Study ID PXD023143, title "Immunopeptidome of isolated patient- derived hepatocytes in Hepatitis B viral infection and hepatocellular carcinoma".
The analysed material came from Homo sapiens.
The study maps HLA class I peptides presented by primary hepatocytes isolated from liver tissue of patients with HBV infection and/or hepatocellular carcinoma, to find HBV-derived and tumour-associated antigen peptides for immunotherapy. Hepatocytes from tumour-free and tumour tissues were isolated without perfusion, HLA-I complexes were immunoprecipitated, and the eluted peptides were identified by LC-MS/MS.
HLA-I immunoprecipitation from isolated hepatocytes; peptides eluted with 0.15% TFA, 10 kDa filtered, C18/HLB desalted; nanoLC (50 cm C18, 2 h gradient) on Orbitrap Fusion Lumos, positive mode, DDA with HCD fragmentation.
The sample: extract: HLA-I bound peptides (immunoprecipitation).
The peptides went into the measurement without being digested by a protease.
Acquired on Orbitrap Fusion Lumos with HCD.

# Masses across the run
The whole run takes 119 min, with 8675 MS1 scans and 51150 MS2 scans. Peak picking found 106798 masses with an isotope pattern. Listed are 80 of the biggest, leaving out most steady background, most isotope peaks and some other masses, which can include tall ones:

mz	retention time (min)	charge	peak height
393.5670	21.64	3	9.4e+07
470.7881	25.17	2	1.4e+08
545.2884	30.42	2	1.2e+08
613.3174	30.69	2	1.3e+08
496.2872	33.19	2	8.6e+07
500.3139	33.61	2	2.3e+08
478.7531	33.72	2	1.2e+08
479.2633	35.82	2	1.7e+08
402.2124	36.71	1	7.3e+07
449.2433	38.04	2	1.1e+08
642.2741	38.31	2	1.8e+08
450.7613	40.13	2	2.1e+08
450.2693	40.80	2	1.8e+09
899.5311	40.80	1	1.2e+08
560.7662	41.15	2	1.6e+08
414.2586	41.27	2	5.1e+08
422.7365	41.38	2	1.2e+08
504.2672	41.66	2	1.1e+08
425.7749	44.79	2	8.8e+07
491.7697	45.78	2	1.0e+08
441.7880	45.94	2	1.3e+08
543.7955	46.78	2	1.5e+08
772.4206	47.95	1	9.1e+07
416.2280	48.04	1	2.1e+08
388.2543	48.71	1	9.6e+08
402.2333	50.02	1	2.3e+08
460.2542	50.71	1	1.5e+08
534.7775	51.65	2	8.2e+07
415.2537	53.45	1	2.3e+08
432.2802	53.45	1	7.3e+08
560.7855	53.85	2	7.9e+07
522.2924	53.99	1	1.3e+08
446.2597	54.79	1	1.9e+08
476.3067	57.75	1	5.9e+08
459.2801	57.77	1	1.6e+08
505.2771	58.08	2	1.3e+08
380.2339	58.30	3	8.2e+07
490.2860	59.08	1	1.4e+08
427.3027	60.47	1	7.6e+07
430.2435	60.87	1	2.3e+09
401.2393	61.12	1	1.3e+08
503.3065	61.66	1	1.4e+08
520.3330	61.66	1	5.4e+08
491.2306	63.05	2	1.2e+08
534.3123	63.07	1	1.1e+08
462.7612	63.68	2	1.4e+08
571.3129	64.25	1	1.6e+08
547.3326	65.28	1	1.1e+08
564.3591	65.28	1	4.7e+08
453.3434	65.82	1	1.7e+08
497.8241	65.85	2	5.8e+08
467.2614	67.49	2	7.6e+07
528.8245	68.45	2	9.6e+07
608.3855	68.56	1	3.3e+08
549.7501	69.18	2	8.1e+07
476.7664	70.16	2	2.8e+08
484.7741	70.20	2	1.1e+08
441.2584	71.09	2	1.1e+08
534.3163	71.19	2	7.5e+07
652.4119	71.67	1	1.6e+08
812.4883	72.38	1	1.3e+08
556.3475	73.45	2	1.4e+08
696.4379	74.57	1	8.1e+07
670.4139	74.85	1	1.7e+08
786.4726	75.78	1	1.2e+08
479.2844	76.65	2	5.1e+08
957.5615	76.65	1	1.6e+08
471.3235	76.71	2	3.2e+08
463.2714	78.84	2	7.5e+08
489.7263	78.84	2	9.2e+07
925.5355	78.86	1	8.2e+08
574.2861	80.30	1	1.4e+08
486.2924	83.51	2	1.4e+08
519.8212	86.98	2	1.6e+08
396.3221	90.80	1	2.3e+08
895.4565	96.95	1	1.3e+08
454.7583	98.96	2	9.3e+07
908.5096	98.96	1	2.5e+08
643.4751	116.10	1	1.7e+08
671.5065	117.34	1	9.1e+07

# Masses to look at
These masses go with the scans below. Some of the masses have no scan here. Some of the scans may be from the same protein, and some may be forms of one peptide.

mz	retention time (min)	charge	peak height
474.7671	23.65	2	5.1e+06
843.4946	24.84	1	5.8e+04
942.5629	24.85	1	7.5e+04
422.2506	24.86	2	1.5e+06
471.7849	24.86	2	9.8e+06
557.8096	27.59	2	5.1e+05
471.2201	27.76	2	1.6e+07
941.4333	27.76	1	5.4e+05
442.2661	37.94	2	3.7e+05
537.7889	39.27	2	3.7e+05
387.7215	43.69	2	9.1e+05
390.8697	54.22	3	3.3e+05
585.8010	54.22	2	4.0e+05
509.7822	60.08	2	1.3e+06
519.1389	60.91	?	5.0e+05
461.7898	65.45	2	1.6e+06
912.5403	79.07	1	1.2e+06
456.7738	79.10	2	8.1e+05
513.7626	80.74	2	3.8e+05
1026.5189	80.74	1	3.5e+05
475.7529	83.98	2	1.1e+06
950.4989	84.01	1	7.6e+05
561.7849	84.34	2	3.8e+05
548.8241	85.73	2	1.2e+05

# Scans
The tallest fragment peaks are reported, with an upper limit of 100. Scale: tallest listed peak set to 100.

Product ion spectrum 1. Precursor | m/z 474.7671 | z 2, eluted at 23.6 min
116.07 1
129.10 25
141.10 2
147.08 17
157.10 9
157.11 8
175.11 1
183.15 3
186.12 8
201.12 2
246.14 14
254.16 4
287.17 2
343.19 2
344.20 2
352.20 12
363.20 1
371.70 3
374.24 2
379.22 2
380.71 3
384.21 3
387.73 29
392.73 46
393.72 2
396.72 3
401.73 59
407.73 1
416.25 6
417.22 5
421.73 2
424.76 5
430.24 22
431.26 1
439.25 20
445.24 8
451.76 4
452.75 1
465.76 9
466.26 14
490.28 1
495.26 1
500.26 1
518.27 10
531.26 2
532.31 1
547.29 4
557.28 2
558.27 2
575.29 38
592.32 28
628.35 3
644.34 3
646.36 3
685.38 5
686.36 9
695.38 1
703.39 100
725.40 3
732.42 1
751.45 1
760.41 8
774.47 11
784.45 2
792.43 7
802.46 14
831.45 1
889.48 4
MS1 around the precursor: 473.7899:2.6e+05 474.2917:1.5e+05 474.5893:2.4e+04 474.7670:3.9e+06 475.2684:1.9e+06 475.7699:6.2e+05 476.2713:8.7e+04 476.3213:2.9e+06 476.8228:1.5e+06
Possible sequences:
  RPYTGKVGA (0.99)
Protein: Alanine--tRNA ligase, cytoplasmic (AARS1, P49588)
Identified fragments: {"147.08": "y2", "246.14": "y3", "374.24": "y4", "431.26": "y5", "532.31": "y6", "695.38": "y7", "792.43": "y8", "396.72": "y8^2", "254.16": "b2", "417.22": "b3", "518.27": "b4", "575.29": "b5", "703.39": "b6", "352.20": "b6^2", "802.46": "b7", "401.73": "b7^2", "430.24": "b8^2", "500.26": "b4-18", "557.28": "b5-18", "558.27": "b5-17", "685.38": "b6-18", "686.36": "b6-17", "343.19": "b6-18^2", "784.45": "b7-18", "392.73": "b7-18^2", "421.73": "b8-17^2", "490.28": "a4", "774.47": "a7", "465.76": "p-18^2", "466.26": "p-17^2", "129.10": "internal VG-28", "157.10": "internal VG", "186.12": "internal GK", "287.17": "internal TGK", "646.36": "internal PYTGKV"}

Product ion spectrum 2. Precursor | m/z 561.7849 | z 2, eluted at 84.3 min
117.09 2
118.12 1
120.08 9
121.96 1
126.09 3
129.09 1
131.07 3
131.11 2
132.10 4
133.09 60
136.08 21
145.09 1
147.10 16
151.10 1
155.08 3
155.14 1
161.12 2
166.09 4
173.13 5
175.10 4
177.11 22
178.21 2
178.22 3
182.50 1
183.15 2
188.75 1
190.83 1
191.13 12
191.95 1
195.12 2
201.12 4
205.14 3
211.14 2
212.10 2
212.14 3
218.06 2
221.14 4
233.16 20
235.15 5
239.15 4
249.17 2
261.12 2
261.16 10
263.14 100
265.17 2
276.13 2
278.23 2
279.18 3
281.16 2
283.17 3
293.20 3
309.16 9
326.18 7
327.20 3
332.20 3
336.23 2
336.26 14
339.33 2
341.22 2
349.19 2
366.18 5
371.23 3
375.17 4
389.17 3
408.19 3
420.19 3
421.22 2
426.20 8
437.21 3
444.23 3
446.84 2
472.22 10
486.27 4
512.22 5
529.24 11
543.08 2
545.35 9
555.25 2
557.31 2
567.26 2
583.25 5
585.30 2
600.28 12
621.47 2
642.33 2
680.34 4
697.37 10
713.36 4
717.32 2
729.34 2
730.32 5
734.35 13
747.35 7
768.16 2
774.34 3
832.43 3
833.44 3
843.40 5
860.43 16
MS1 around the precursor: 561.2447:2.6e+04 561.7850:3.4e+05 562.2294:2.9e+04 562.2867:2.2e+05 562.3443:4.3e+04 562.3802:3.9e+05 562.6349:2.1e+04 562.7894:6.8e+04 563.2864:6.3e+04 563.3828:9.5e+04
Possible sequences:
  IFAGPPNYPF (0.99)
Protein: Aldo-keto reductase family 1 member C2 (AKR1C2, P52895) (or a close relative)
Identified fragments: {"166.09": "y1", "263.14": "y2", "426.20": "y3", "734.35": "y6", "261.16": "b2", "332.20": "b3", "486.27": "b5", "697.37": "b7", "860.43": "b8", "717.32": "y6-17", "774.34": "y7-17", "680.34": "b7-17", "843.40": "b8-17", "233.16": "a2", "832.43": "a8", "276.13": "internal FAG", "309.16": "internal PPN", "366.18": "internal GPPN", "375.17": "internal PNY", "472.22": "internal PPNY", "120.08": "imm. F", "136.08": "imm. Y"}

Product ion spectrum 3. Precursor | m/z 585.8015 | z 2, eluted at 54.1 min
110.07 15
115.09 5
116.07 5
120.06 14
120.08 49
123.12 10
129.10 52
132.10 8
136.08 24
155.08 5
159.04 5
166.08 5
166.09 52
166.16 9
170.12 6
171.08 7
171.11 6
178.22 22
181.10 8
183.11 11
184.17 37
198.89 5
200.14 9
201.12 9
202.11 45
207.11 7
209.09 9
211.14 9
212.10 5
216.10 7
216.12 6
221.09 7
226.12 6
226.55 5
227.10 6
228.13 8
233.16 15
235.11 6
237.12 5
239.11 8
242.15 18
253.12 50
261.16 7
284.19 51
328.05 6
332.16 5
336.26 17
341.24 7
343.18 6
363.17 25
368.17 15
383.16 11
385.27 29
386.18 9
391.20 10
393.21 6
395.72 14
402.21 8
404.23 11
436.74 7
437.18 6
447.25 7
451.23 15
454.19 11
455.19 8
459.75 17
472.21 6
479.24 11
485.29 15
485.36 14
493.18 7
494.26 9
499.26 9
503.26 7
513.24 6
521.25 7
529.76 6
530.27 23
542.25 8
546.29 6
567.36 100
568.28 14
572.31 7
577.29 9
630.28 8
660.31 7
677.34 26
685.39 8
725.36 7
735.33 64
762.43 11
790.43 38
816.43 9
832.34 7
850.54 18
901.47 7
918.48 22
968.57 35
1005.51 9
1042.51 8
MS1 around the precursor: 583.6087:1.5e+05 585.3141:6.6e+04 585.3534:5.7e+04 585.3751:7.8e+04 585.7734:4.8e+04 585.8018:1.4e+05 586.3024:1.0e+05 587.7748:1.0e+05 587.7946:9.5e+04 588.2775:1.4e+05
Possible sequences:
  KYTHFIQSF (0.99)
Protein: Globoside alpha-1,3-N-acetylgalactosaminyltransferase 1 (GBGT1, Q8N5D6)
Identified fragments: {"166.09": "y1", "253.12": "y2", "494.26": "y4", "1042.51": "y8", "393.21": "b3", "530.27": "b4", "677.34": "b5", "790.43": "b6", "395.72": "b6^2", "918.48": "b7", "459.75": "b7^2", "1005.51": "b8", "503.26": "b8^2", "235.11": "y2-18", "363.17": "y3-18", "513.24": "b4-17", "660.31": "b5-17", "451.23": "b7-17^2", "762.43": "a6", "577.29": "p-17^2", "386.18": "internal THF", "499.26": "internal THFI", "110.07": "imm. H", "120.08": "imm. F", "136.08": "imm. Y"}

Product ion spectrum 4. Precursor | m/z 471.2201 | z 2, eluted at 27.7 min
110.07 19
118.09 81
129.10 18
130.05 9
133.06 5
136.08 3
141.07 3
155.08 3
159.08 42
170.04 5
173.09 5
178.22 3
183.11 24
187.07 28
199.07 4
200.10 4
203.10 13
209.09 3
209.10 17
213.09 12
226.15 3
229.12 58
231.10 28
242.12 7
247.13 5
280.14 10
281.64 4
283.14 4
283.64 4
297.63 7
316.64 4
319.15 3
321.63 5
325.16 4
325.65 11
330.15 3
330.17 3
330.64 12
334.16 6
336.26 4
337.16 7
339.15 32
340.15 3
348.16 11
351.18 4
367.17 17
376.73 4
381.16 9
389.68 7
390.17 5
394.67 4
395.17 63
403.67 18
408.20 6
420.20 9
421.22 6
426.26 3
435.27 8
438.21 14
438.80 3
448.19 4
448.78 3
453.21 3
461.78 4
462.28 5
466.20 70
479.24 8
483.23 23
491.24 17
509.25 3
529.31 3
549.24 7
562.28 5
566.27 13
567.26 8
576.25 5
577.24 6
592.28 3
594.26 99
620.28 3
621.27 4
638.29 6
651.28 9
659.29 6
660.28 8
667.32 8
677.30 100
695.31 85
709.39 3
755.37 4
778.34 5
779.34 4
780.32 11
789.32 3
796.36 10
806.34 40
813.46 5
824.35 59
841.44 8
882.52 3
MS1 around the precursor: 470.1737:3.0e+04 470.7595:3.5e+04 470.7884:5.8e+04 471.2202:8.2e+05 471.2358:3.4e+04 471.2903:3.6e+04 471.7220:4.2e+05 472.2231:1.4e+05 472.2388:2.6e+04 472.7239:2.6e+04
Possible sequences:
  DAAHAQTEV (0.99)
Protein: Mitochondrial import receptor subunit TOM70 (TOMM70, O94826)
Identified fragments: {"118.09": "y1", "247.13": "y2", "755.37": "y7", "187.07": "b2", "395.17": "b4", "466.20": "b5", "594.26": "b6", "297.63": "b6^2", "695.31": "b7", "348.16": "b7^2", "824.35": "b8", "229.12": "y2-18", "330.17": "y3-18", "448.19": "b5-18", "576.25": "b6-18", "577.24": "b6-17", "677.30": "b7-18", "339.15": "b7-18^2", "806.34": "b8-18", "403.67": "b8-18^2", "159.08": "a2", "367.17": "a4", "438.21": "a5", "566.27": "a6", "667.32": "a7", "796.36": "a8", "200.10": "internal AQ", "203.10": "internal TE-28", "209.10": "internal AH", "213.09": "internal TE-18", "231.10": "internal TE", "280.14": "internal AAH", "337.16": "internal HAQ", "351.18": "internal AAHA", "408.20": "internal AHAQ", "110.07": "imm. H"}

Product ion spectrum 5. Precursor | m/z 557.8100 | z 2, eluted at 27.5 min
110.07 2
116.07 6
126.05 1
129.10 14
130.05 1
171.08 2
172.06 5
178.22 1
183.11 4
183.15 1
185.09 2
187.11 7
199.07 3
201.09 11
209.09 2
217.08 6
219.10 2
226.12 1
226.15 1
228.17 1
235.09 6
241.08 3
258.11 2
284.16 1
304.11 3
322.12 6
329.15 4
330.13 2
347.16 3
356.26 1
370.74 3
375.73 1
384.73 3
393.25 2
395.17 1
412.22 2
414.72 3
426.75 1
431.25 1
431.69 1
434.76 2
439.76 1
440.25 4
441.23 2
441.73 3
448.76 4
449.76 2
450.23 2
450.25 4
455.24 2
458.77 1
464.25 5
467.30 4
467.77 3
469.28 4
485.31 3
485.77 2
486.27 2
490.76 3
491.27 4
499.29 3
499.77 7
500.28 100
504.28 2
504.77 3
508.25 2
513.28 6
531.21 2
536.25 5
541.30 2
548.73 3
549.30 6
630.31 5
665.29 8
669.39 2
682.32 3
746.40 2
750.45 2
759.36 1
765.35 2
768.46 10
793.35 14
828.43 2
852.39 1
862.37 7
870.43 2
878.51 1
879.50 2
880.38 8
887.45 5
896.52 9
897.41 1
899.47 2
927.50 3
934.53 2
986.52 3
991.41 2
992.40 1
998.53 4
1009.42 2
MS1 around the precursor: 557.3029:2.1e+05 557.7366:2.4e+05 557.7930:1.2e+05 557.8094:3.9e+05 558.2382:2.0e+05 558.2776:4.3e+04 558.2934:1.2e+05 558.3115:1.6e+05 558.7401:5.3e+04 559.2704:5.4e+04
Possible sequences:
  KVKEPSVQEA (0.99)
Protein: Serine/arginine repetitive matrix protein 1 (SRRM1, Q8IYB3)
Identified fragments: {"219.10": "y2", "347.16": "y3", "630.31": "y6", "759.36": "y7", "887.45": "y8", "986.52": "y9", "228.17": "b2", "356.26": "b3", "485.31": "b4", "669.39": "b6", "768.46": "b7", "384.73": "b7^2", "896.52": "b8", "448.76": "b8^2", "513.28": "b9^2", "201.09": "y2-18", "329.15": "y3-18", "330.13": "y3-17", "467.30": "b4-18", "750.45": "b7-18", "375.73": "b7-18^2", "878.51": "b8-18", "879.50": "b8-17", "439.76": "b8-18^2", "440.25": "b8-17^2", "504.28": "b9-18^2", "504.77": "b9-17^2", "549.30": "p-17^2", "284.16": "internal PSV", "412.22": "internal PSVQ"}

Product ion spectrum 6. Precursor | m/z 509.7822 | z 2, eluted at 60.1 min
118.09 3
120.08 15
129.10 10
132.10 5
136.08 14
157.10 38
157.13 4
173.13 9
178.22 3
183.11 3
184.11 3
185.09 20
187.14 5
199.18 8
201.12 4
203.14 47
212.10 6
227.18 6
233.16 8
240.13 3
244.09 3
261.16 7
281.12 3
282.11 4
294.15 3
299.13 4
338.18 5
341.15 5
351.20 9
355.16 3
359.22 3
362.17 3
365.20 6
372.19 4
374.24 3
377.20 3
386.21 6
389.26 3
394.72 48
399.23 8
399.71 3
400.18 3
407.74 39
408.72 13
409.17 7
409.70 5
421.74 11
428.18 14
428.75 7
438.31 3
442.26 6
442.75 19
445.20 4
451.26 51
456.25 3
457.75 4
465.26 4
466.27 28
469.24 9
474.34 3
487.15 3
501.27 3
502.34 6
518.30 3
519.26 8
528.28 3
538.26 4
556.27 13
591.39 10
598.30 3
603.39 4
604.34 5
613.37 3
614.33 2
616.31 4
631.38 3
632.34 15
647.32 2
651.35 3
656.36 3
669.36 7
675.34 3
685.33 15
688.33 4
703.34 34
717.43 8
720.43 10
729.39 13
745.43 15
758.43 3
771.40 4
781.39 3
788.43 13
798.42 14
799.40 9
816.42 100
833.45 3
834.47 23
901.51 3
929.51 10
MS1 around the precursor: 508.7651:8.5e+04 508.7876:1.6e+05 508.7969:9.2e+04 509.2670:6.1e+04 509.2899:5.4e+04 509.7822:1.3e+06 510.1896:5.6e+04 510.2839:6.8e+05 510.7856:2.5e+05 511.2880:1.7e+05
Possible sequences:
  SPNEKFLLA (0.99)
Protein: Elongator complex protein 2 (ELP2, Q6IA86)
Identified fragments: {"203.14": "y2", "591.39": "y5", "720.43": "y6", "834.47": "y7", "466.27": "y8^2", "185.09": "b2", "299.13": "b3", "428.18": "b4", "556.27": "b5", "703.34": "b6", "816.42": "b7", "408.72": "b7^2", "929.51": "b8", "465.26": "b8^2", "457.75": "y8-17^2", "281.12": "b3-18", "282.11": "b3-17", "538.26": "b5-18", "685.33": "b6-18", "798.42": "b7-18", "799.40": "b7-17", "399.71": "b7-18^2", "456.25": "b8-18^2", "157.10": "a2", "400.18": "a4", "675.34": "a6", "788.43": "a7", "901.51": "a8", "501.27": "p-17^2", "184.11": "internal PN-28", "199.18": "internal LL-28", "212.10": "internal PN", "227.18": "internal LL", "233.16": "internal FL-28", "244.09": "internal NE", "261.16": "internal FL", "341.15": "internal PNE", "372.19": "internal NEK", "374.24": "internal FLL", "389.26": "internal KFL", "469.24": "internal PNEK", "502.34": "internal KFLL", "518.30": "internal EKFL", "519.26": "internal NEKF", "616.31": "internal PNEKF", "729.39": "internal PNEKFL", "120.08": "imm. F"}

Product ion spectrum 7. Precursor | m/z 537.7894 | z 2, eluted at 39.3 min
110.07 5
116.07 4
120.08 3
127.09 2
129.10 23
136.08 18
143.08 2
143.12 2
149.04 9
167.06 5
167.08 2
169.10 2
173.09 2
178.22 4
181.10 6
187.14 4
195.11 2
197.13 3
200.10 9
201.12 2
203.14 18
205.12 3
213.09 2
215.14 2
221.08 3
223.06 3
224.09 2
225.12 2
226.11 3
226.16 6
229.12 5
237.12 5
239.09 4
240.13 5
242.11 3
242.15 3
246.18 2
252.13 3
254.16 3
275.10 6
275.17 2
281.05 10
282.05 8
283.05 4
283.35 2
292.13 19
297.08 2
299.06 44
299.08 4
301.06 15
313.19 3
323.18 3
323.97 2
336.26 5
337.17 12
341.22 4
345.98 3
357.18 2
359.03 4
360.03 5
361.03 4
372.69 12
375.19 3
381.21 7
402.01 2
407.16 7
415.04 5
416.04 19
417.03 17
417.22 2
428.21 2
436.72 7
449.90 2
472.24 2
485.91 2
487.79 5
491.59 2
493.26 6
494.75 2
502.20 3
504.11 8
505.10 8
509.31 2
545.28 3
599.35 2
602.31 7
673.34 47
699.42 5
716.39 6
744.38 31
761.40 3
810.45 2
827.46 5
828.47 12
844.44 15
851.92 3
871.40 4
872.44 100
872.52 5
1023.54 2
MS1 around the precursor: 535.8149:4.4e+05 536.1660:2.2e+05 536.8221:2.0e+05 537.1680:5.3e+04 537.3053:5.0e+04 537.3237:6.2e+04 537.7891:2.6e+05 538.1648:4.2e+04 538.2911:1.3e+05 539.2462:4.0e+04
Possible sequences:
  RPYAGGAAQLA (0.99)
Protein: Very long-chain specific acyl-CoA dehydrogenase, mitochondrial (ACADVL, P49748)
Identified fragments: {"203.14": "y2", "254.16": "b2", "417.22": "b3", "545.28": "b5", "602.31": "b6", "673.34": "b7", "337.17": "b7^2", "744.38": "b8", "372.69": "b8^2", "872.44": "b9", "436.72": "b9^2", "493.26": "b10^2", "313.19": "y3-18", "428.21": "b9-17^2", "716.39": "a8", "844.44": "a9", "200.10": "internal GAA", "292.13": "internal YAG", "136.08": "imm. Y"}

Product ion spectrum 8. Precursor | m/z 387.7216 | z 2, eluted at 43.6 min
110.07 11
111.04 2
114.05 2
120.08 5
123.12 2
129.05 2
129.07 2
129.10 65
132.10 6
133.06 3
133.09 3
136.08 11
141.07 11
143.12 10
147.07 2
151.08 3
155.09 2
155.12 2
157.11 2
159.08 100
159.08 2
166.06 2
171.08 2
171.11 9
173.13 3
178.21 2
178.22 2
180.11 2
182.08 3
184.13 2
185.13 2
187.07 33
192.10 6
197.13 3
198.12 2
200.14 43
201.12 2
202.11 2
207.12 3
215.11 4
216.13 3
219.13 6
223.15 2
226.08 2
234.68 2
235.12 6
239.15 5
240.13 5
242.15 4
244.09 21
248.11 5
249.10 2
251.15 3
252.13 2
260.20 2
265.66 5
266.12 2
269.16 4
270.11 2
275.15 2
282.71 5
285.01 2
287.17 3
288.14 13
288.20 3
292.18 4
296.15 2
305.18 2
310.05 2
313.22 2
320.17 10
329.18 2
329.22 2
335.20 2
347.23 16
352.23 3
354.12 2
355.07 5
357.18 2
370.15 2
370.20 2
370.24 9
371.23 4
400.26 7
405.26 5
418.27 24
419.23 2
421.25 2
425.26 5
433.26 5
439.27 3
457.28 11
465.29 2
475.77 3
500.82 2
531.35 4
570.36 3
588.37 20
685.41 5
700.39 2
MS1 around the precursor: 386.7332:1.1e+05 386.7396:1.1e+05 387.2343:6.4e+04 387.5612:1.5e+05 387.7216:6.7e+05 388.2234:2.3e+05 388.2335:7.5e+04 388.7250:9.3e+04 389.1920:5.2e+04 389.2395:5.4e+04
Possible sequences:
  DAGLAKSI (0.99)
Protein: Aldo-keto reductase family 1 member C2 (AKR1C2, P52895) (or a close relative)
Identified fragments: {"132.10": "y1", "219.13": "y2", "347.23": "y3", "418.27": "y4", "531.35": "y5", "588.37": "y6", "187.07": "b2", "244.09": "b3", "357.18": "b4", "201.12": "y2-18", "329.22": "y3-18", "400.26": "y4-18", "570.36": "y6-18", "226.08": "b3-18", "159.08": "a2", "329.18": "a4", "242.15": "internal AGL", "269.16": "internal AKS-18", "287.17": "internal AKS", "313.22": "internal LAK", "370.24": "internal GLAK"}

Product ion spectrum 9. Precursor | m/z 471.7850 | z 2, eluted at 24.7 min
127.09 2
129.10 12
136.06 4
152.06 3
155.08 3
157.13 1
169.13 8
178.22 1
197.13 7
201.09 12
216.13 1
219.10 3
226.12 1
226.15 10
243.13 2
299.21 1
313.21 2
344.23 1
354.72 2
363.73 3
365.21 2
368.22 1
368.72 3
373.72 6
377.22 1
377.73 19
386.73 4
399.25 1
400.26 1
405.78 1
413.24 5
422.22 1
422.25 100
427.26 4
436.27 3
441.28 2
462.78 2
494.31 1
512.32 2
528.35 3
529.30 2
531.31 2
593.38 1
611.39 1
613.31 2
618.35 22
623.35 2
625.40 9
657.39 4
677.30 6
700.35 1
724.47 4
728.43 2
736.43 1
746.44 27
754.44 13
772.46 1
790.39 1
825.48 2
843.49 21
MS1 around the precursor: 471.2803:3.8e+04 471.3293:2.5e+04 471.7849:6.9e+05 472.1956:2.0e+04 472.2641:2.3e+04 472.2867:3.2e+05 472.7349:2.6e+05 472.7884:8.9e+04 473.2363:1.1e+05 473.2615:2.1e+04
Possible sequences:
  VPKSKALEA (0.99)
Protein: Aldo-keto reductase family 1 member C2 (AKR1C2, P52895) (or a close relative)
Identified fragments: {"219.10": "y2", "531.31": "y5", "618.35": "y6", "746.44": "y7", "373.72": "y7^2", "843.49": "y8", "422.25": "y8^2", "197.13": "b2", "611.39": "b6", "724.47": "b7", "427.26": "b8^2", "201.09": "y2-18", "728.43": "y7-18", "365.21": "y7-17^2", "825.48": "y8-18", "413.24": "y8-18^2", "593.38": "b6-18", "169.13": "a2", "462.78": "p-18^2", "216.13": "internal KS", "226.15": "internal PK", "243.13": "internal LE", "344.23": "internal KSK", "400.26": "internal SKAL", "441.28": "internal PKSK", "512.32": "internal PKSKA", "625.40": "internal PKSKAL"}

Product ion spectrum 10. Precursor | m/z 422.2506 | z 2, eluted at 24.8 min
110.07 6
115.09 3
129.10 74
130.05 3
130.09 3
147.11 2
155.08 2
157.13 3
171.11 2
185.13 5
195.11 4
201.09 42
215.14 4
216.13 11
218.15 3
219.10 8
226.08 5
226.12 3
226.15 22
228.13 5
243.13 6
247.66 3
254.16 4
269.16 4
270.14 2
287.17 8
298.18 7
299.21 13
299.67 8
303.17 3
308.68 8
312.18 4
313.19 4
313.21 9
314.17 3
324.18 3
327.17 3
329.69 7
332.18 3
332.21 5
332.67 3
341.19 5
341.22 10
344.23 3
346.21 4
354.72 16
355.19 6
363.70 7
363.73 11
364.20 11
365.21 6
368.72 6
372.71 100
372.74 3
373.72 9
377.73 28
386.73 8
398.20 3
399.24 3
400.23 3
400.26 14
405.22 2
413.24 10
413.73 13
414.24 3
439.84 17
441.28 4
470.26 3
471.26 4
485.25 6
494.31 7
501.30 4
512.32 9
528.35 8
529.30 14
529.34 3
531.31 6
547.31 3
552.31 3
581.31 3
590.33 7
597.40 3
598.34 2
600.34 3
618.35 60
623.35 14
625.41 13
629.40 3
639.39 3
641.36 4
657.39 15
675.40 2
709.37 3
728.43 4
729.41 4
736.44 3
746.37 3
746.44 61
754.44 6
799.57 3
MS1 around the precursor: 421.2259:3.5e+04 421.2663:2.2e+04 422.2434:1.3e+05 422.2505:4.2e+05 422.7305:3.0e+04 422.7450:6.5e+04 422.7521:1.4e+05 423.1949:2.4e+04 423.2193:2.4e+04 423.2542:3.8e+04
Relative to scan 9, the neutral mass is about 99.07 Da lighter. Shared peaks include that scan's y2, y5, y6, y7 and y7^2. Moved by the same mass, divided by the ion's charge: scan 9's b6 to 512.32 (b5 here), b7 to 625.41 (b6 here), b8^2 to 377.73 (b7^2 here).
Possible sequences:
  PKSKALEA (0.99)
Protein: Aldo-keto reductase family 1 member C2 (AKR1C2, P52895) (or a close relative)
Identified fragments: {"219.10": "y2", "332.18": "y3", "531.31": "y5", "618.35": "y6", "746.44": "y7", "373.72": "y7^2", "226.15": "b2", "313.19": "b3", "441.28": "b4", "512.32": "b5", "625.41": "b6", "313.21": "b6^2", "754.44": "b7", "377.73": "b7^2", "201.09": "y2-18", "314.17": "y3-18", "600.34": "y6-18", "728.43": "y7-18", "729.41": "y7-17", "494.31": "b5-18", "247.66": "b5-18^2", "736.44": "b7-18", "368.72": "b7-18^2", "597.40": "a6", "413.24": "p-18^2", "269.16": "internal SKA-18", "287.17": "internal SKA", "344.23": "internal KSK", "400.26": "internal SKAL"}

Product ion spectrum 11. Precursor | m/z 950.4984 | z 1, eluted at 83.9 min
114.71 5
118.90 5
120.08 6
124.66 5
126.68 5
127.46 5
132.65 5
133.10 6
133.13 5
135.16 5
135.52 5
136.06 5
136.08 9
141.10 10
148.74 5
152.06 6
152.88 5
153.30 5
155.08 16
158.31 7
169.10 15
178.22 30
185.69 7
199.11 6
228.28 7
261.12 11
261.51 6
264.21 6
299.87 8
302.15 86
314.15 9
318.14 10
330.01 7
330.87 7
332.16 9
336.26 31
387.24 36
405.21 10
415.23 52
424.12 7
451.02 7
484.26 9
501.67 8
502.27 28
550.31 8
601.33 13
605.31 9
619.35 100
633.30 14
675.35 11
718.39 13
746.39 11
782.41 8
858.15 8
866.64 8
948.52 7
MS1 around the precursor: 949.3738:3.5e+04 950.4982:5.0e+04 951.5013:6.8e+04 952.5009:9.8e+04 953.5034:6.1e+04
Possible sequences:
  APYPGFLSV (0.99)
Protein: Serine/threonine-protein kinase N3 (PKN3, Q6P5Z2)
Identified fragments: {"619.35": "y6", "782.41": "y7", "169.10": "b2", "332.16": "b3", "633.30": "b6", "746.39": "b7", "601.33": "y6-18", "141.10": "a2", "605.31": "a6", "718.39": "a7", "302.15": "internal PGF", "318.14": "internal YPG", "405.21": "internal GFLS", "415.23": "internal PGFL", "502.27": "internal PGFLS", "675.35": "internal PYPGFL", "120.08": "imm. F", "136.08": "imm. Y"}

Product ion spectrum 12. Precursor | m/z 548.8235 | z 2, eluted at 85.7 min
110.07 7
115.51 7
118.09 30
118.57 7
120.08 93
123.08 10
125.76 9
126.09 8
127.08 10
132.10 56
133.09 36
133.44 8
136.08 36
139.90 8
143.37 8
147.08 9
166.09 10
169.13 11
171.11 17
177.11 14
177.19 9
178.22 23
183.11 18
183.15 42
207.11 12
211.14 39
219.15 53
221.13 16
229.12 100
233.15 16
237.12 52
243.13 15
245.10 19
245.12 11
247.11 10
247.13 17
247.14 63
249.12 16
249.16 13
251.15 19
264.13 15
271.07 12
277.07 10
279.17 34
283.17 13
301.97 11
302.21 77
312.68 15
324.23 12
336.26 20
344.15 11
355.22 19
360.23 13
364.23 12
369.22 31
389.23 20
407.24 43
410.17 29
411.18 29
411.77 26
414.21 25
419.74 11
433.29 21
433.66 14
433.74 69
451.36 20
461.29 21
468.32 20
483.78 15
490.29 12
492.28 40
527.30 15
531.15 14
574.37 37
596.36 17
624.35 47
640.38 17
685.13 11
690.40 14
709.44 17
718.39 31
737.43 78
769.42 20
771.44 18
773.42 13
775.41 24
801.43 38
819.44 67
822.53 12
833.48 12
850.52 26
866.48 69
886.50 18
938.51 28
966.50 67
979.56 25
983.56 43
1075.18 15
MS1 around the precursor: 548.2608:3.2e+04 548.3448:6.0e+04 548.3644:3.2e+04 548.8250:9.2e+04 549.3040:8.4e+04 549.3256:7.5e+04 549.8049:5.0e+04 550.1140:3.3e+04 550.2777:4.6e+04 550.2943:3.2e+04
Possible sequences:
  LPLLHYLEV (0.99)
Protein: Leucine-rich repeat-containing protein 47 (LRRC47, Q8N1G4)
Identified fragments: {"118.09": "y1", "247.13": "y2", "773.42": "y6", "886.50": "y7", "983.56": "y8", "492.28": "y8^2", "211.14": "b2", "324.23": "b3", "574.37": "b5", "737.43": "b6", "369.22": "b6^2", "850.52": "b7", "979.56": "b8", "490.29": "b8^2", "229.12": "y2-18", "183.15": "a2", "709.44": "a6", "364.23": "internal LLH", "414.21": "internal LHY", "461.29": "internal PLLH", "527.30": "internal LLHY", "624.35": "internal PLLHY", "110.07": "imm. H", "136.08": "imm. Y"}

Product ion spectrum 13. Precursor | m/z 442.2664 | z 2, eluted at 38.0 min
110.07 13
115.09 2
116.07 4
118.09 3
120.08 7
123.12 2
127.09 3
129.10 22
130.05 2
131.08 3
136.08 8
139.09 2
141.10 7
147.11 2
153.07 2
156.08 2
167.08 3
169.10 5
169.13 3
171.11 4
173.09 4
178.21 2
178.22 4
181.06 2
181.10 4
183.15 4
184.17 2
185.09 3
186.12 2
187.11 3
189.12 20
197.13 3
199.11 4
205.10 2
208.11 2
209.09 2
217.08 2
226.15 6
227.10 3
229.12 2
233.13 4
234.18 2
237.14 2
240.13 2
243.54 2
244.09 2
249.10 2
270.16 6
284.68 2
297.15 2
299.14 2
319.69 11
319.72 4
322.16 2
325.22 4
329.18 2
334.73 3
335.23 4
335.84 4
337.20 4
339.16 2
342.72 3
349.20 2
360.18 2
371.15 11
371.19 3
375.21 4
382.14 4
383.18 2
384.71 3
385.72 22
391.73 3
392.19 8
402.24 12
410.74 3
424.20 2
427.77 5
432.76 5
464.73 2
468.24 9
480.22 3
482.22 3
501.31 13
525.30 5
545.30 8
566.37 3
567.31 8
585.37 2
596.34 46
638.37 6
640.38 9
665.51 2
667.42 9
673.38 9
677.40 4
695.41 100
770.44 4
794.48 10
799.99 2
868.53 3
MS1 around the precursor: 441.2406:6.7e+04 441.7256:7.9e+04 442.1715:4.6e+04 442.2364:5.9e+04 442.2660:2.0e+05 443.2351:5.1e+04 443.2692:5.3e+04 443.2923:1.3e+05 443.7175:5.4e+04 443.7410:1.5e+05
Possible sequences:
  KPVEAAVVA (0.99)
Protein: Mitochondrial import receptor subunit TOM70 (TOMM70, O94826)
Identified fragments: {"189.12": "y2", "226.15": "b2", "325.22": "b3", "525.30": "b5", "596.34": "b6", "695.41": "b7", "794.48": "b8", "171.11": "y2-18", "677.40": "b7-18", "667.42": "a7", "371.19": "internal VEAA", "468.24": "internal PVEAA", "567.31": "internal PVEAAV"}

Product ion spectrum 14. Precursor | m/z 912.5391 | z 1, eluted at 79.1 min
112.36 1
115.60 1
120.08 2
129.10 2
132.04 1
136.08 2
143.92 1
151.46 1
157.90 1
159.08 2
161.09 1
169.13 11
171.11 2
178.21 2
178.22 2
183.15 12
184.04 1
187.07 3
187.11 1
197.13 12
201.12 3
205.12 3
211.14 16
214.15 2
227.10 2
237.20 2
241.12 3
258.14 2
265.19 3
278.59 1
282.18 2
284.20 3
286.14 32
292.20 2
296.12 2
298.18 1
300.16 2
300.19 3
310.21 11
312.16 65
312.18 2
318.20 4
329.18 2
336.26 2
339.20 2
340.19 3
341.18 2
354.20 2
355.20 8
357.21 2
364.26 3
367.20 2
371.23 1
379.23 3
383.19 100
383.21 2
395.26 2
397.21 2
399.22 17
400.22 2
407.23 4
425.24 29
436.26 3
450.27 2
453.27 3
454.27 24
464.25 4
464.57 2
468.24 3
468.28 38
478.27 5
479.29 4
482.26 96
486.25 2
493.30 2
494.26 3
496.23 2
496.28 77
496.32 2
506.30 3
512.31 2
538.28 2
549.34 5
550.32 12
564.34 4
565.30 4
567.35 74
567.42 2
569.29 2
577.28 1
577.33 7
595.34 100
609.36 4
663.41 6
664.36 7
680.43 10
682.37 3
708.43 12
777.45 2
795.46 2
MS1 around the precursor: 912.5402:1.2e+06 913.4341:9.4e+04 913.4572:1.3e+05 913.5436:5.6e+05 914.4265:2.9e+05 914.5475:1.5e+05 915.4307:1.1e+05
Possible sequences:
  LPVDAVISV (0.99)
Protein: Ufm1-specific protease 2 (UFSP2, Q9NUQ7)
Identified fragments: {"205.12": "y2", "318.20": "y3", "211.14": "b2", "310.21": "b3", "425.24": "b4", "496.28": "b5", "595.34": "b6", "708.43": "b7", "795.46": "b8", "187.11": "y2-18", "300.19": "y3-18", "407.23": "b4-18", "478.27": "b5-18", "577.33": "b6-18", "777.45": "b8-18", "183.15": "a2", "468.28": "a5", "567.35": "a6", "680.43": "a7", "284.20": "internal AVI", "286.14": "internal VDA", "312.16": "internal PVD", "371.23": "internal AVIS", "383.19": "internal PVDA", "399.22": "internal DAVI", "482.26": "internal PVDAV"}

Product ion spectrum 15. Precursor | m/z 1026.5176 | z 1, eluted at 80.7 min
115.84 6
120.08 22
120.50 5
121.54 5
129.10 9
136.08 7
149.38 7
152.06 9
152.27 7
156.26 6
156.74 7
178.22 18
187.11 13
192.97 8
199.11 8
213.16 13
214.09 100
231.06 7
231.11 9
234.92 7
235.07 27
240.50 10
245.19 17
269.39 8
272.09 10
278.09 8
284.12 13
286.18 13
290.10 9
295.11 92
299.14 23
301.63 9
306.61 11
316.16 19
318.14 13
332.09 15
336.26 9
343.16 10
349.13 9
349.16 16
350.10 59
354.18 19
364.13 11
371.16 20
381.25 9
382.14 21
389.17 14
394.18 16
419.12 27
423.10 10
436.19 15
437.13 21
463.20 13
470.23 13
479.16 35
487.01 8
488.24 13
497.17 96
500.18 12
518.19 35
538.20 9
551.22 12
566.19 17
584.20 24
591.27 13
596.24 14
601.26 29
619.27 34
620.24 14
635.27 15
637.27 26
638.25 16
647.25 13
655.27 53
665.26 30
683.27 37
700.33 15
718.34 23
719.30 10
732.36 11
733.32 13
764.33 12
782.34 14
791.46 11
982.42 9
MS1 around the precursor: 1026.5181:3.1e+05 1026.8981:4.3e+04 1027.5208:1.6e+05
Possible sequences:
  FM[Oxidation]SDSVVLL (0.99)
Protein: Integrin alpha-9 (ITGA9, Q13797)
Identified fragments: {"245.19": "y2", "295.11": "b2", "382.14": "b3", "497.17": "b4", "584.20": "b5", "683.27": "b6", "782.34": "b7", "231.11": "b2-64", "318.14": "b3-64", "479.16": "b4-18", "566.19": "b5-18", "619.27": "b6-64", "665.26": "b6-18", "718.34": "b7-64", "764.33": "b7-18", "655.27": "a6", "272.09": "internal SDS-18", "286.18": "internal SVV", "290.10": "internal SDS", "332.09": "internal M[Oxidation]SD-18", "350.10": "internal M[Oxidation]SD", "389.17": "internal SDSV", "437.13": "internal M[Oxidation]SDS", "120.08": "imm. F"}

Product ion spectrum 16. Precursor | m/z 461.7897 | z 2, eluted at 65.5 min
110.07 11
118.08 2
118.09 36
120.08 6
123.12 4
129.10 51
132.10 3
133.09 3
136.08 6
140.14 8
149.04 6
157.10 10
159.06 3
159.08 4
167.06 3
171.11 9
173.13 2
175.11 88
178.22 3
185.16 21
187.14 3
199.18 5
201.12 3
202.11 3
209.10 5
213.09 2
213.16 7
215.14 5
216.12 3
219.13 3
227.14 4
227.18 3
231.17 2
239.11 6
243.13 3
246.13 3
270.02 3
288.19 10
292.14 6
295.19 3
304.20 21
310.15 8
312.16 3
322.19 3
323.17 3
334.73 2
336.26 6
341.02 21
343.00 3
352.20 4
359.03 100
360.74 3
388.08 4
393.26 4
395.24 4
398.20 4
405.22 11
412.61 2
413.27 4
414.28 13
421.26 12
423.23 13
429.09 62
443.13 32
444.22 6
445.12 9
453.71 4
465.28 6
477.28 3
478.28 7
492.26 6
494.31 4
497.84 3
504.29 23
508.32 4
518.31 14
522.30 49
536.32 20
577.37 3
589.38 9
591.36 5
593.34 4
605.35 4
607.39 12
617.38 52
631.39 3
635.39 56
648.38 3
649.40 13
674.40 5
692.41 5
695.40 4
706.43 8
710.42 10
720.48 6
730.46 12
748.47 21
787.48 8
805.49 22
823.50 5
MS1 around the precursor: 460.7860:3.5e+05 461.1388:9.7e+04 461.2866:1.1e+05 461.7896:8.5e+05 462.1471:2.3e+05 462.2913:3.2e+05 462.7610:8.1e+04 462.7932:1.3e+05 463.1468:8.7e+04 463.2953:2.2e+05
Possible sequences:
  VLAHTILGV (0.99)
Protein: Ufm1-specific protease 2 (UFSP2, Q9NUQ7)
Identified fragments: {"118.09": "y1", "175.11": "y2", "288.19": "y3", "710.42": "y7", "823.50": "y8", "213.16": "b2", "421.26": "b4", "522.30": "b5", "635.39": "b6", "748.47": "b7", "805.49": "b8", "157.10": "y2-18", "692.41": "y7-18", "504.29": "b5-18", "617.38": "b6-18", "730.46": "b7-18", "787.48": "b8-18", "185.16": "a2", "393.26": "a4", "494.31": "a5", "607.39": "a6", "720.48": "a7", "292.14": "internal AHT-18", "310.15": "internal AHT", "322.19": "internal LAH", "352.20": "internal HTI", "423.23": "internal LAHT", "465.28": "internal HTIL", "110.07": "imm. H"}

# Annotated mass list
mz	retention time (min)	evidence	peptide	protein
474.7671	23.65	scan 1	RPYTGKVGA	AARS1
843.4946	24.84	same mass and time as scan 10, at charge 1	PKSKALEA	AKR1C2 (or a close relative)
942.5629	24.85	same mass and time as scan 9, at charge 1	VPKSKALEA	AKR1C2 (or a close relative)
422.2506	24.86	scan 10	PKSKALEA	AKR1C2 (or a close relative)
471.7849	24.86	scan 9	VPKSKALEA	AKR1C2 (or a close relative)
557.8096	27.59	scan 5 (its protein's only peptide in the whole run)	KVKEPSVQEA	SRRM1 (rests on one peptide)
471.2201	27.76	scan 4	DAAHAQTEV	TOMM70
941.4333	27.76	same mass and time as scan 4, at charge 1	DAAHAQTEV	TOMM70
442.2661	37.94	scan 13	KPVEAAVVA	TOMM70
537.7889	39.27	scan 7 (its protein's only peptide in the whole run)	RPYAGGAAQLA	ACADVL (rests on one peptide)
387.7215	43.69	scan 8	DAGLAKSI	AKR1C2 (or a close relative)
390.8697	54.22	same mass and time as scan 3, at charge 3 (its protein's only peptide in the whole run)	KYTHFIQSF	GBGT1 (rests on one peptide)
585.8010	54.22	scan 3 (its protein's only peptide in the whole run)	KYTHFIQSF	GBGT1 (rests on one peptide)
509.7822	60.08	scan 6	SPNEKFLLA	ELP2
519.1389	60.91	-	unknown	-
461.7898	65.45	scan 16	VLAHTILGV	UFSP2
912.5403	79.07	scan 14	LPVDAVISV	UFSP2
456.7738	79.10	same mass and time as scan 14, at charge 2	LPVDAVISV	UFSP2
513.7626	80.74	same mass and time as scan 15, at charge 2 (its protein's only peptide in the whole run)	FM[Oxidation]SDSVVLL	ITGA9 (rests on one peptide)
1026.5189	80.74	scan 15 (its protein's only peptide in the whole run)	FM[Oxidation]SDSVVLL	ITGA9 (rests on one peptide)
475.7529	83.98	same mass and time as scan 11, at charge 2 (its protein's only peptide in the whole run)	APYPGFLSV	PKN3 (rests on one peptide)
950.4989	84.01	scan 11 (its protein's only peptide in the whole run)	APYPGFLSV	PKN3 (rests on one peptide)
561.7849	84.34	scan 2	IFAGPPNYPF	AKR1C2 (or a close relative)
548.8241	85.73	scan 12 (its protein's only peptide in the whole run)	LPLLHYLEV	LRRC47 (rests on one peptide)

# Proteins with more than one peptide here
- Scans 2, 8, 9 and 10: 4 peptides of Aldo-keto reductase family 1 member C2 (AKR1C2, P52895). These scans cover residues 29-37, 156-163 and 310-319 of its 323 residues. Each could also come from a close relative.
- Scans 4 and 13: 2 peptides of Mitochondrial import receptor subunit TOM70 (TOMM70, O94826). These scans cover residues 5-13 and 589-597 of its 608 residues.
- Scans 14 and 16: 2 peptides of Ufm1-specific protease 2 (UFSP2, Q9NUQ7). These scans cover residues 148-156 and 403-411 of its 469 residues.